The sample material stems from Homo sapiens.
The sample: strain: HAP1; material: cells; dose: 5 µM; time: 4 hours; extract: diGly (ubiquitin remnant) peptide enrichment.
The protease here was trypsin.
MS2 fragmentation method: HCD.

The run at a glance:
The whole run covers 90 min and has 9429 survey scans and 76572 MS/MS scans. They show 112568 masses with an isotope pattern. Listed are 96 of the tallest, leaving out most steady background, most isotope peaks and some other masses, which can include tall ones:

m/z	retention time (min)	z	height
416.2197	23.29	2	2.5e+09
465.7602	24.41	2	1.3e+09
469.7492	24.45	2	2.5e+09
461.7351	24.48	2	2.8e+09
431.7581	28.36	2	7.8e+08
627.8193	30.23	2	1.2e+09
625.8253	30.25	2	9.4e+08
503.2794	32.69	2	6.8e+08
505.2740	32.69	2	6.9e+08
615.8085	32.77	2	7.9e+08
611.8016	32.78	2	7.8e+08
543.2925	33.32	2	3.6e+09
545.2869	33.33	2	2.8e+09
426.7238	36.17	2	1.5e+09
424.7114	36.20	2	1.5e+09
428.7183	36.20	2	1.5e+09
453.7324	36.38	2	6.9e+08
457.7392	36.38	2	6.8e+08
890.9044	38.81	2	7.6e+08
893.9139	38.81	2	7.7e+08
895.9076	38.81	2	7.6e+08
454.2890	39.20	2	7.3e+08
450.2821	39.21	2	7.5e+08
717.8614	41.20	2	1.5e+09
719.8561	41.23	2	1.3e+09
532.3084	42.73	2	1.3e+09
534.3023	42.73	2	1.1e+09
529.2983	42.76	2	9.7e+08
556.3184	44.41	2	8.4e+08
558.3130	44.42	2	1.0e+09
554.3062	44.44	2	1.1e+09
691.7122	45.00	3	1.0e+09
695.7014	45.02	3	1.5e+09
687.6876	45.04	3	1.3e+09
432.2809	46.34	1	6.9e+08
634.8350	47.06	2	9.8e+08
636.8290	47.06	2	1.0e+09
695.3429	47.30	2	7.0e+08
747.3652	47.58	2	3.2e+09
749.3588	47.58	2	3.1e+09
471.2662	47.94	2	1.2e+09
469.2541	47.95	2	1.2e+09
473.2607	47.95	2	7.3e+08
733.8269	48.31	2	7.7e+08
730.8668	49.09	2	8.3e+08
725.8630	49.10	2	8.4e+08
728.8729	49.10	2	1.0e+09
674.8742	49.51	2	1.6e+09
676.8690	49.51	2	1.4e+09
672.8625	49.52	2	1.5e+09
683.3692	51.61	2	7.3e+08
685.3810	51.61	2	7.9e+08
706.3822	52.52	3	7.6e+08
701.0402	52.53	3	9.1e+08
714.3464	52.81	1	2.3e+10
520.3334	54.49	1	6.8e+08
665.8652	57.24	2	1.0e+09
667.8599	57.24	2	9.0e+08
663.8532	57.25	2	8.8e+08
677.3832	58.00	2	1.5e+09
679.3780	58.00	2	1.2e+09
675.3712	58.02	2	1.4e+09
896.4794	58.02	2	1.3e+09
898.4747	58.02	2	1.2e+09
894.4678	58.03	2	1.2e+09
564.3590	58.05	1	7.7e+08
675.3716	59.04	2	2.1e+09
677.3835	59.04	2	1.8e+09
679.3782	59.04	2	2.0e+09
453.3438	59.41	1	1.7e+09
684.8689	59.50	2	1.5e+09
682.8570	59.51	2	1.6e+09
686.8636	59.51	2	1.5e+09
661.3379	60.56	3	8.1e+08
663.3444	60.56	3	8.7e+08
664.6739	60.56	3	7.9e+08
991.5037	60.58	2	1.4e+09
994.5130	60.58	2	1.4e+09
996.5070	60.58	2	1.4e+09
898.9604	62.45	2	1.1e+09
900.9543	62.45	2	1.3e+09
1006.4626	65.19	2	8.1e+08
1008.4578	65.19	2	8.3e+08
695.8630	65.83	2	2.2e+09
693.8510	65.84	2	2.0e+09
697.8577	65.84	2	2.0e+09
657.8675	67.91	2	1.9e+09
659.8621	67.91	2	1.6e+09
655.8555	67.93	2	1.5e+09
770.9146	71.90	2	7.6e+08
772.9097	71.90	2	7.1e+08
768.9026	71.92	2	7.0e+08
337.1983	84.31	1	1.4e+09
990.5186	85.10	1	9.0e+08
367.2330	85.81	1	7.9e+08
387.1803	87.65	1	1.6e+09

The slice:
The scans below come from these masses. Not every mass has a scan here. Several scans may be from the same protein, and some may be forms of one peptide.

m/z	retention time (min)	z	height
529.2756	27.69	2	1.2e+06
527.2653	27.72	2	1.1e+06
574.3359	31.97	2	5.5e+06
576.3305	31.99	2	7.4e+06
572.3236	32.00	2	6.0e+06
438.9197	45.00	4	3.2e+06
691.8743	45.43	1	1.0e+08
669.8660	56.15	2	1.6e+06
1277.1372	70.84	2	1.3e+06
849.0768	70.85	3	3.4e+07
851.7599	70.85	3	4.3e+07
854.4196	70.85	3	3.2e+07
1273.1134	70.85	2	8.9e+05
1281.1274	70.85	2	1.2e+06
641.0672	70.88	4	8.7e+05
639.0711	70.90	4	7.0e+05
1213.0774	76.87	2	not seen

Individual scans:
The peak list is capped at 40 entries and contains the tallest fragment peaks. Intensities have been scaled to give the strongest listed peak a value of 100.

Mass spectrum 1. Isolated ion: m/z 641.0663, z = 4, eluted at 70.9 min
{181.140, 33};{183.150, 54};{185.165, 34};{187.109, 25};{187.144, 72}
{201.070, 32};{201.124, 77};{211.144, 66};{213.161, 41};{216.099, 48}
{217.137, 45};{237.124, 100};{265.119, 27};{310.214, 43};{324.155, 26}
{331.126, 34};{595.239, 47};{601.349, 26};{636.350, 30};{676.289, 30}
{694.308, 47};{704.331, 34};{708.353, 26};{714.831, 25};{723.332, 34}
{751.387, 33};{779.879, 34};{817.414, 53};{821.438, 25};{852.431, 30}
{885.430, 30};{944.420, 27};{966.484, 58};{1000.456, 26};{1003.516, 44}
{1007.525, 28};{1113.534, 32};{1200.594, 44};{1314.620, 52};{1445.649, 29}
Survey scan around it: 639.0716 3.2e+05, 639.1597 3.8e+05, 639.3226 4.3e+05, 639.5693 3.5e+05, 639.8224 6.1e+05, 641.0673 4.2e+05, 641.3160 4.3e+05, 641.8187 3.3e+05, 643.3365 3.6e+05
Suggested sequence: TYNTDVPLVLMNSFNTDEDTK[Label:13C(6)15N(2)]K[Label:13C(6)15N(2)]
Match probability: 99%
Source protein: UTP--glucose-1-phosphate uridylyltransferase (UGP2, Q16851)
Fragment assignments: 183.150 (int(PL-28)) | 185.165 (int(LV-28)) | 211.144 (int(PL)) | 213.161 (int(LV)) | 216.099 (int(NT)) | 237.124 (a2) | 265.119 (b2) | 310.214 (int(VPL)) | 331.126 (int(NTD)) | 595.239 (b5) | 636.350 (y5) | 676.289 (b6-18) | 694.308 (b6) | 714.831 (y12-17^2) | 723.332 (y12^2) | 751.387 (y6) | 779.879 (y13^2) | 852.431 (y7) | 966.484 (y8) | 1003.516 (b9) | 1113.534 (y9) | 1200.594 (y10) | 1314.620 (y11) | 1445.649 (y12)

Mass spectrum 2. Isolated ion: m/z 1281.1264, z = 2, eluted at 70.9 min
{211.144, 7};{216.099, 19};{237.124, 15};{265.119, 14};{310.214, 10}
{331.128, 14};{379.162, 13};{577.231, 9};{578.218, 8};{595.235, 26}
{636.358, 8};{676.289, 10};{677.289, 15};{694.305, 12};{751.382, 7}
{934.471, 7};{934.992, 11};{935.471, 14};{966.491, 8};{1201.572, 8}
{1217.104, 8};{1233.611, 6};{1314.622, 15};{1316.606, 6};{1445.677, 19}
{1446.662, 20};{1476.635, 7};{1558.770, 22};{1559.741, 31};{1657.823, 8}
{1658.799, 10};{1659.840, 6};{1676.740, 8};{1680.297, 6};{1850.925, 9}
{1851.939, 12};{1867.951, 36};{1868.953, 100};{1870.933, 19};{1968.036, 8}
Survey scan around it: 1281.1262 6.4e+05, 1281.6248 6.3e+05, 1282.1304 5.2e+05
The same neutral mass as scan 1, at another charge and at about the same time. Recurring here: that scan's b2, b5, b6, y5, y6, y11 and y12.
Suggested sequence: TYNTDVPLVLMNSFNTDEDTK[Label:13C(6)15N(2)]K[Label:13C(6)15N(2)]
Match probability: 90%
Source protein: UTP--glucose-1-phosphate uridylyltransferase (UGP2, Q16851)
Fragment assignments: 211.144 (int(PL)) | 216.099 (int(NT)) | 237.124 (a2) | 265.119 (b2) | 310.214 (int(VPL)) | 331.128 (int(NTD)) | 379.162 (b3) | 577.231 (b5-18) | 578.218 (b5-17) | 595.235 (b5) | 636.358 (y5) | 676.289 (b6-18) | 677.289 (b6-17) | 694.305 (b6) | 751.382 (y6) | 934.471 (y16^2) | 1314.622 (y11) | 1445.677 (y12) | 1558.770 (y13) | 1657.823 (y14) | 1850.925 (y16-17) | 1851.939 (y16-17+i) | 1867.951 (y16)

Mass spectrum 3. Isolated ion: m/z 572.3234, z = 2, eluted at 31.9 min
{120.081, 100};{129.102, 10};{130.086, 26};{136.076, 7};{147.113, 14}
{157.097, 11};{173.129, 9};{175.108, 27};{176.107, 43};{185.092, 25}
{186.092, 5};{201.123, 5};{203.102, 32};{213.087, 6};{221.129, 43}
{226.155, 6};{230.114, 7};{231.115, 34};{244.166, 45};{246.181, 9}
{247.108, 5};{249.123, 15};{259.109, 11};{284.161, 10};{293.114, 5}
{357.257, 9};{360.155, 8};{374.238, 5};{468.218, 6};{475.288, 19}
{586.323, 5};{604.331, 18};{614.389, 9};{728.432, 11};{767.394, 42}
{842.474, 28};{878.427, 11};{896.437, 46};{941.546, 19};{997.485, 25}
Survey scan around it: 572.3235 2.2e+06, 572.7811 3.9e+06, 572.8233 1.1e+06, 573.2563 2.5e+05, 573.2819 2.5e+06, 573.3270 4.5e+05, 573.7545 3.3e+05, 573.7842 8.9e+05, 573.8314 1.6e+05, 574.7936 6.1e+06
Suggested sequence: TTVNNGTVLPK
Match probability: 99%
Source protein: Echinoderm microtubule-associated protein-like 1 (EML1, O00423)
Fragment assignments: 129.102 (y1-18) | 130.086 (y1-17) | 147.113 (y1) | 175.108 (a2) | 185.092 (b2-18) | 203.102 (b2) | 226.155 (y2-18) | 244.166 (y2) | 284.161 (b3-18) | 614.389 (y6) | 728.432 (y7) | 842.474 (y8) | 941.546 (y9)

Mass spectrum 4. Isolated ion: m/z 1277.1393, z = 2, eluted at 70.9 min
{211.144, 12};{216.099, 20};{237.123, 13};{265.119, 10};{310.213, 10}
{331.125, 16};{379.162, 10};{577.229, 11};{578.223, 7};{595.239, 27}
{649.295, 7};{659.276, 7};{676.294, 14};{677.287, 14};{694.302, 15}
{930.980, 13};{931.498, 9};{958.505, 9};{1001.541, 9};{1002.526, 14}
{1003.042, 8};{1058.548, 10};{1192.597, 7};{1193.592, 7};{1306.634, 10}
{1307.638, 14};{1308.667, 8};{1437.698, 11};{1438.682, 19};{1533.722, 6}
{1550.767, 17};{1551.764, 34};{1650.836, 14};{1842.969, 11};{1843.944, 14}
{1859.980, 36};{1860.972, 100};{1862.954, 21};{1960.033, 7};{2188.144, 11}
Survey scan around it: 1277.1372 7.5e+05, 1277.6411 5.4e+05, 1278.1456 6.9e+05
Against scan 1, the neutral mass is about 7.97 Da lighter. The peaks in common include scan 1's b2, b5 and b6. Shifted by that mass: scan 1's y8 to 958.505, y10 to 1192.597, y11 to 1306.634, y12 to 1437.698.
Suggested sequence: TYNTDVPLVLMNSFNTDEDTK[Label:2H(4)]K[Label:2H(4)]
Match probability: 90%
Source protein: UTP--glucose-1-phosphate uridylyltransferase (UGP2, Q16851)
Fragment assignments: 237.123 (a2) | 265.119 (b2) | 310.213 (int(VPL)) | 331.125 (int(NTD)) | 379.162 (b3) | 577.229 (b5-18) | 595.239 (b5) | 676.294 (b6-18) | 677.287 (b6-17) | 694.302 (b6) | 958.505 (y8) | 1192.597 (y10) | 1193.592 (y10+i) | 1306.634 (y11) | 1307.638 (y11+i) | 1437.698 (y12) | 1533.722 (y13-17) | 1550.767 (y13) | 1842.969 (y16-17) | 1859.980 (y16)

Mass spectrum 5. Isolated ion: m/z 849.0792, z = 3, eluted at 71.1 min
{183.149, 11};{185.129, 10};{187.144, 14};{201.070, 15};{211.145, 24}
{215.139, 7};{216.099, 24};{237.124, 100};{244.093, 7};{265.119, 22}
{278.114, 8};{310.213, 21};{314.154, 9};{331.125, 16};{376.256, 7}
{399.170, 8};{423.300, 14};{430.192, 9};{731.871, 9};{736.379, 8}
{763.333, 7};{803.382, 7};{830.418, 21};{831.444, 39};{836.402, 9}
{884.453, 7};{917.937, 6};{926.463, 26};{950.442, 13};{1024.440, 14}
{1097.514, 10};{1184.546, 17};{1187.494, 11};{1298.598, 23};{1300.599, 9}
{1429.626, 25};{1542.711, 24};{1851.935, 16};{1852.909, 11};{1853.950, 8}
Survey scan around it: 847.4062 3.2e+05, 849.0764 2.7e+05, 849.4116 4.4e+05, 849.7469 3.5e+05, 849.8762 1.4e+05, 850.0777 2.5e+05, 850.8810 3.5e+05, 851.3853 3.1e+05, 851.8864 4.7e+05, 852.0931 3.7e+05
Against scan 4, the neutral mass is about 8.05 Da lighter. The peaks in common include scan 4's b2. Shifted by that mass: scan 4's y8 to 950.442, y10 to 1184.546, y11 to 1298.598, y12 to 1429.626, y13 to 1542.711.
Suggested sequence: TYNTDVPLVLMNSFNTDEDTKK
Match probability: 90%
Source protein: UTP--glucose-1-phosphate uridylyltransferase (UGP2, Q16851)
Fragment assignments: 183.149 (int(PL-28)) | 211.145 (int(PL)) | 216.099 (int(NT)) | 237.124 (a2) | 265.119 (b2) | 278.114 (int(YN)) | 310.213 (int(VPL)) | 331.125 (int(NTD)) | 376.256 (y3) | 423.300 (int(PLVL)) | 430.192 (int(NTDV)) | 836.402 (y7) | 926.463 (y16^2) | 950.442 (y8) | 1097.514 (y9) | 1184.546 (y10) | 1298.598 (y11) | 1429.626 (y12) | 1542.711 (y13) | 1851.935 (y16)

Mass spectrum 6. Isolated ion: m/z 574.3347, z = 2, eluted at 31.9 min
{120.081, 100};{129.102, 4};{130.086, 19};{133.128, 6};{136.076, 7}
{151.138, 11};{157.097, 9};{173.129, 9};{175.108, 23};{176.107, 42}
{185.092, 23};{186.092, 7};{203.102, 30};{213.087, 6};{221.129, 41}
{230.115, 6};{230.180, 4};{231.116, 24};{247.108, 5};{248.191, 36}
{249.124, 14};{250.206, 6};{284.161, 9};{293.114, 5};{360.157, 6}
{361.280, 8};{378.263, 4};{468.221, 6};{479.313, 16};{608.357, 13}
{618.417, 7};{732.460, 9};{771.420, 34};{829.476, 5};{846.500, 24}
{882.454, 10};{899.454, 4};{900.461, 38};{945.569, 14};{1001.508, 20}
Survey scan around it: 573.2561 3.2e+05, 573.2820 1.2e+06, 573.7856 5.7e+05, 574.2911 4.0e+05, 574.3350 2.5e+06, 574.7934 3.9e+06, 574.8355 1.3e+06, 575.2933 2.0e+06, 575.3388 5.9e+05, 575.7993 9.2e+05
Relative to scan 3, this peptide measures about 4.02 Da heavier. The peaks in common include scan 3's b2. Shifted by that mass: that scan's y1 to 151.138, y2 to 248.191, y6 to 618.417, y7 to 732.460, y8 to 846.500.
Suggested sequence: TTVNNGTVLPK[Label:2H(4)]
Match probability: 99%
Source protein: Echinoderm microtubule-associated protein-like 1 (EML1, O00423)
Fragment assignments: 133.128 (y1-18) | 151.138 (y1) | 175.108 (a2) | 185.092 (b2-18) | 203.102 (b2) | 230.180 (y2-18) | 248.191 (y2) | 284.161 (b3-18) | 361.280 (y3) | 618.417 (y6) | 732.460 (y7) | 829.476 (y8-17) | 846.500 (y8) | 882.454 (b9-18) | 900.461 (b9) | 945.569 (y9)

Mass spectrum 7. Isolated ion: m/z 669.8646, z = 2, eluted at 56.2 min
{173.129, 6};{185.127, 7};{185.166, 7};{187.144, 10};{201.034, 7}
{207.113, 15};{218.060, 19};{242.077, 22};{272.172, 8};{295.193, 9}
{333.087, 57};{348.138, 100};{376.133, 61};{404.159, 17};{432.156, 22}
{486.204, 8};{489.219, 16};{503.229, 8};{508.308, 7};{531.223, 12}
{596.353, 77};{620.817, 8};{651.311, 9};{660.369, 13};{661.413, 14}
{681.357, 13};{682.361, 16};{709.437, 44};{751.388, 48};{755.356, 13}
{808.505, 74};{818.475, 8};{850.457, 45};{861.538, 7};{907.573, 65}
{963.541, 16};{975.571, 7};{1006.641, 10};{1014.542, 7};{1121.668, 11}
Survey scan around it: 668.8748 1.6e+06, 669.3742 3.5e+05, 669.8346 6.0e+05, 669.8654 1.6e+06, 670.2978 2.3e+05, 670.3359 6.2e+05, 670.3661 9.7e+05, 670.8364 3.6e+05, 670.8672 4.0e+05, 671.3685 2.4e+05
Suggested sequence: SFENSLGINVPR[Label:13C(6)]
Match probability: 40%
Other possibilities: other [60%]
Source protein: UTP--glucose-1-phosphate uridylyltransferase (UGP2, Q16851), if the peptide is right
Fragment assignments: 207.113 (a2) | 661.413 (y6) | 861.538 (y8) | 975.571 (y9)

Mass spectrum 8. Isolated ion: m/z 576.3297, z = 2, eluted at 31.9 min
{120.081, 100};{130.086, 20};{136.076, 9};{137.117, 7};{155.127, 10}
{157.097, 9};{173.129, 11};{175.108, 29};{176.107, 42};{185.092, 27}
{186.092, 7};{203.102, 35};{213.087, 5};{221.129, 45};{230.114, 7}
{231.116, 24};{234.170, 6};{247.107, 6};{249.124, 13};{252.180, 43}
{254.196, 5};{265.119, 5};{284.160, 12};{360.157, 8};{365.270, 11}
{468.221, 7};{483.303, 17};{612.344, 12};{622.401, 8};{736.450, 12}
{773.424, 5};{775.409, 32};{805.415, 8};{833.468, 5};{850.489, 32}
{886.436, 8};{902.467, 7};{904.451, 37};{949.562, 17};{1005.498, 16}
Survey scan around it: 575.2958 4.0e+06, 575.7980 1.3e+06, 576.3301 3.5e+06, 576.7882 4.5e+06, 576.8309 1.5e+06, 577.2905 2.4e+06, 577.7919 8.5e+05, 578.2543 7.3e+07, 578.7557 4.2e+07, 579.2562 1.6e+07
Against scan 3, the neutral mass is about 8.01 Da heavier. Shared peaks include scan 3's b2. Moved by the same mass: scan 3's y1 to 155.127, y2 to 252.180, y6 to 622.401, y7 to 736.450, y8 to 850.489.
Suggested sequence: TTVNNGTVLPK[Label:13C(6)15N(2)]
Match probability: 99%
Source protein: Echinoderm microtubule-associated protein-like 1 (EML1, O00423)
Fragment assignments: 137.117 (y1-18) | 155.127 (y1) | 175.108 (a2) | 185.092 (b2-18) | 203.102 (b2) | 234.170 (y2-18) | 252.180 (y2) | 284.160 (b3-18) | 365.270 (y3) | 622.401 (y6) | 736.450 (y7) | 833.468 (y8-17) | 850.489 (y8) | 949.562 (y9)

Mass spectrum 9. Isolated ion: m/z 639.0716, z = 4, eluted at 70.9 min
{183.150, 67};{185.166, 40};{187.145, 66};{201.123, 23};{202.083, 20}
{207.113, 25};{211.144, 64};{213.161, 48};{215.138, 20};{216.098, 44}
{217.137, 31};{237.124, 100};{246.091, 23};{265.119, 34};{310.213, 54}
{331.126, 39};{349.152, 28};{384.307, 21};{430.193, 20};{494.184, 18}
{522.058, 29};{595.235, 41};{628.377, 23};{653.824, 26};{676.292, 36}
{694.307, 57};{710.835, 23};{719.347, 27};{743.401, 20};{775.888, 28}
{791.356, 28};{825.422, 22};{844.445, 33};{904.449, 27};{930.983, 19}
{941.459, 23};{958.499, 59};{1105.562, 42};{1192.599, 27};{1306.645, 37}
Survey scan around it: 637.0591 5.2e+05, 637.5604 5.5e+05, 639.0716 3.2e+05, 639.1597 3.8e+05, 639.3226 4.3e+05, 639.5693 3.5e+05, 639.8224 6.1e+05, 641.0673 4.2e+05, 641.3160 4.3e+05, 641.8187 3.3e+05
The same neutral mass as scan 4, in a different charge state and at about the same time. Shared peaks include scan 4's b2, b5, b6, y8, y10 and y11.
Suggested sequence: TYNTDVPLVLMNSFNTDEDTK[Label:2H(4)]K[Label:2H(4)]
Match probability: 99%
Source protein: UTP--glucose-1-phosphate uridylyltransferase (UGP2, Q16851)
Fragment assignments: 183.150 (int(PL-28)) | 185.166 (int(LV-28)) | 202.083 (int(NS)) | 211.144 (int(PL)) | 213.161 (int(LV)) | 216.098 (int(NT)) | 237.124 (a2) | 246.091 (int(MN)) | 265.119 (b2) | 310.213 (int(VPL)) | 331.126 (int(NTD)) | 349.152 (int(NSF)) | 384.307 (y3) | 430.193 (int(NTDV)) | 595.235 (b5) | 628.377 (y5) | 653.824 (y11^2) | 676.292 (b6-18) | 694.307 (b6) | 710.835 (y12-17^2) | 719.347 (y12^2) | 743.401 (y6) | 775.888 (y13^2) | 791.356 (b7) | 825.422 (y14^2) | 844.445 (y7) | 904.449 (b8) | 941.459 (y8-17) | 958.499 (y8) | 1105.562 (y9) | 1192.599 (y10) | 1306.645 (y11)

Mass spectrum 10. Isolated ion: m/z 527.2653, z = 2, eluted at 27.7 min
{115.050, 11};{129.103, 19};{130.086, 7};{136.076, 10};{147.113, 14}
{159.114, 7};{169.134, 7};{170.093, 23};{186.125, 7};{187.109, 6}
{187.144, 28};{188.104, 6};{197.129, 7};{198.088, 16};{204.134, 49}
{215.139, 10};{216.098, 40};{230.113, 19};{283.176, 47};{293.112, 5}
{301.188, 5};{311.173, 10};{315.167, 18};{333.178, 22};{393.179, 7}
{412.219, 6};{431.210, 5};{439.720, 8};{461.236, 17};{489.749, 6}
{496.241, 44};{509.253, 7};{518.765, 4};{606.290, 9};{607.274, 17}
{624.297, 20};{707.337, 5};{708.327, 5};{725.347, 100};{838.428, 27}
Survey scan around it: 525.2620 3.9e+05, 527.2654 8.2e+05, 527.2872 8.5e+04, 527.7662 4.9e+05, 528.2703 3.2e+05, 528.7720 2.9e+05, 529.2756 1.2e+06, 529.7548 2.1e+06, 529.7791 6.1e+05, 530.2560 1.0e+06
Suggested sequence: GGTLTQYEGK
Match probability: 99%
Source protein: UTP--glucose-1-phosphate uridylyltransferase (UGP2, Q16851)
Fragment assignments: 115.050 (b2) | 129.103 (y1-18) | 130.086 (y1-17) | 136.076 (immonium Y) | 147.113 (y1) | 186.125 (y2-18) | 187.109 (y2-17) | 187.144 (int(TL-28)) | 188.104 (a3) | 197.129 (int(TL-18)) | 198.088 (b3-18) | 204.134 (y2) | 215.139 (int(TL)) | 216.098 (b3) | 230.113 (int(TQ)) | 293.112 (int(YE)) | 311.173 (b4-18) | 315.167 (y3-18) | 333.178 (y3) | 393.179 (int(TQY)) | 412.219 (b5-18) | 461.236 (y8-18^2) | 489.749 (y9-18^2) | 496.241 (y4) | 606.290 (y5-18) | 607.274 (y5-17) | 624.297 (y5) | 707.337 (y6-18) | 708.327 (y6-17) | 725.347 (y6) | 838.428 (y7)

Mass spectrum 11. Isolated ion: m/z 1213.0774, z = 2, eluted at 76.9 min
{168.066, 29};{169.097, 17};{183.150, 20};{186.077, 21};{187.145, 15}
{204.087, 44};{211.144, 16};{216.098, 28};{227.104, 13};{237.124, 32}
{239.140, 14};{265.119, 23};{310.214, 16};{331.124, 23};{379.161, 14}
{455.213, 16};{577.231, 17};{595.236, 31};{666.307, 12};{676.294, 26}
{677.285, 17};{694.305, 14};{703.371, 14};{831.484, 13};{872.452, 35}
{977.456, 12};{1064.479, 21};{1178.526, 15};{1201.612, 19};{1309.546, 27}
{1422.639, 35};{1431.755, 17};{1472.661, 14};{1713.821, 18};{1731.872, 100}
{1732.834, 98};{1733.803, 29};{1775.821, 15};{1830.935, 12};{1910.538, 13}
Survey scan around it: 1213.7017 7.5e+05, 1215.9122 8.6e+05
Relative to scan 1, the neutral mass is about 136.10 Da lighter. The peaks in common include that scan's b2, b5 and b6. Moved by the same mass: scan 1's y10 to 1064.479 (y9 here), y12 to 1309.546 (y11 here).
Suggested sequence: TYNTDVPLVLMNSFNTDEDTK[Label:13C(6)15N(2)]
Match probability: 90%
Source protein: UTP--glucose-1-phosphate uridylyltransferase (UGP2, Q16851)
Fragment assignments: 237.124 (a2) | 265.119 (b2) | 310.214 (int(VPL)) | 331.124 (int(NTD)) | 379.161 (b3) | 577.231 (b5-18) | 595.236 (b5) | 666.307 (a6) | 676.294 (b6-18) | 677.285 (b6-17) | 694.305 (b6) | 1064.479 (y9) | 1309.546 (y11) | 1422.639 (y12) | 1713.821 (y15-18)

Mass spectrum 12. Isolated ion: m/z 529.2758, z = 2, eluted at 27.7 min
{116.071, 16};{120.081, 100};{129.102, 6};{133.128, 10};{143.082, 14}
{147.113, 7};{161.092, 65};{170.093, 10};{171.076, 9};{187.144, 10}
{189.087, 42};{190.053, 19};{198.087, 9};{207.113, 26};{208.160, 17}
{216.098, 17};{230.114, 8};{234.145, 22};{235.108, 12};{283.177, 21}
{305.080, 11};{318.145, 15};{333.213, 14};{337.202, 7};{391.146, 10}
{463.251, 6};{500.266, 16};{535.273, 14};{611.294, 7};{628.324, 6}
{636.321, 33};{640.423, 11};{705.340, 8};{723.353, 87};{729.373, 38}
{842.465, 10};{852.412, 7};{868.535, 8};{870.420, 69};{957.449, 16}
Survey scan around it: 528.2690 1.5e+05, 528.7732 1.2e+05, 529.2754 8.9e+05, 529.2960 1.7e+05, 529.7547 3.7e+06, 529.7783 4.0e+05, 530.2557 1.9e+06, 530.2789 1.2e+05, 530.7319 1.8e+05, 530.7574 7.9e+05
Relative to scan 10, this peptide measures about 4.02 Da heavier. Shared peaks include scan 10's b3. Shifted by that mass: that scan's y2 to 208.160, y3 to 337.202, y4 to 500.266, y5 to 628.324, y6 to 729.373.
Suggested sequence: GGTLTQYEGK[Label:2H(4)]
Match probability: 99%
Source protein: UTP--glucose-1-phosphate uridylyltransferase (UGP2, Q16851)
Fragment assignments: 133.128 (y1-18) | 198.087 (b3-18) | 208.160 (y2) | 216.098 (b3) | 337.202 (y3) | 463.251 (y8-18^2) | 500.266 (y4) | 611.294 (y5-17) | 628.324 (y5) | 729.373 (y6)

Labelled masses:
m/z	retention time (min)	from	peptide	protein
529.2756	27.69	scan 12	GGTLTQYEGK[Label:2H(4)]	UGP2
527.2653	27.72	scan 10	GGTLTQYEGK	UGP2
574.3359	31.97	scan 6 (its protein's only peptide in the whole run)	TTVNNGTVLPK[Label:2H(4)]	EML1 (rests on one peptide)
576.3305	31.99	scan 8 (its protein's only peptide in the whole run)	TTVNNGTVLPK[Label:13C(6)15N(2)]	EML1 (rests on one peptide)
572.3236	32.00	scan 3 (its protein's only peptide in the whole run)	TTVNNGTVLPK	EML1 (rests on one peptide)
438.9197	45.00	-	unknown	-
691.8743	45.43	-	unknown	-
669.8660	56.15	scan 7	SFENSLGINVPR[Label:13C(6)] (only a guess)	UGP2, if the peptide is right
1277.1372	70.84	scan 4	TYNTDVPLVLMNSFNTDEDTK[Label:2H(4)]K[Label:2H(4)]	UGP2
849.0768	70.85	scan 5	TYNTDVPLVLMNSFNTDEDTKK	UGP2
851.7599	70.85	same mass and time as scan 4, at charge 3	TYNTDVPLVLMNSFNTDEDTK[Label:2H(4)]K[Label:2H(4)]	UGP2
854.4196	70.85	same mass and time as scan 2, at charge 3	TYNTDVPLVLMNSFNTDEDTK[Label:13C(6)15N(2)]K[Label:13C(6)15N(2)]	UGP2
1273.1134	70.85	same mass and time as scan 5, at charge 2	TYNTDVPLVLMNSFNTDEDTKK	UGP2
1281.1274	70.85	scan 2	TYNTDVPLVLMNSFNTDEDTK[Label:13C(6)15N(2)]K[Label:13C(6)15N(2)]	UGP2
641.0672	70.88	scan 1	TYNTDVPLVLMNSFNTDEDTK[Label:13C(6)15N(2)]K[Label:13C(6)15N(2)]	UGP2
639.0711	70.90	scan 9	TYNTDVPLVLMNSFNTDEDTK[Label:2H(4)]K[Label:2H(4)]	UGP2
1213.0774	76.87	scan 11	TYNTDVPLVLMNSFNTDEDTK[Label:13C(6)15N(2)]	UGP2

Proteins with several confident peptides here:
- Scans 1, 2, 4, 5, 9, 10, 11 and 12: 3 peptides of UTP--glucose-1-phosphate uridylyltransferase (UGP2, Q16851). These scans cover residues 152-173 and 292-301 of its 508 residues. Scan 7 may belong here too.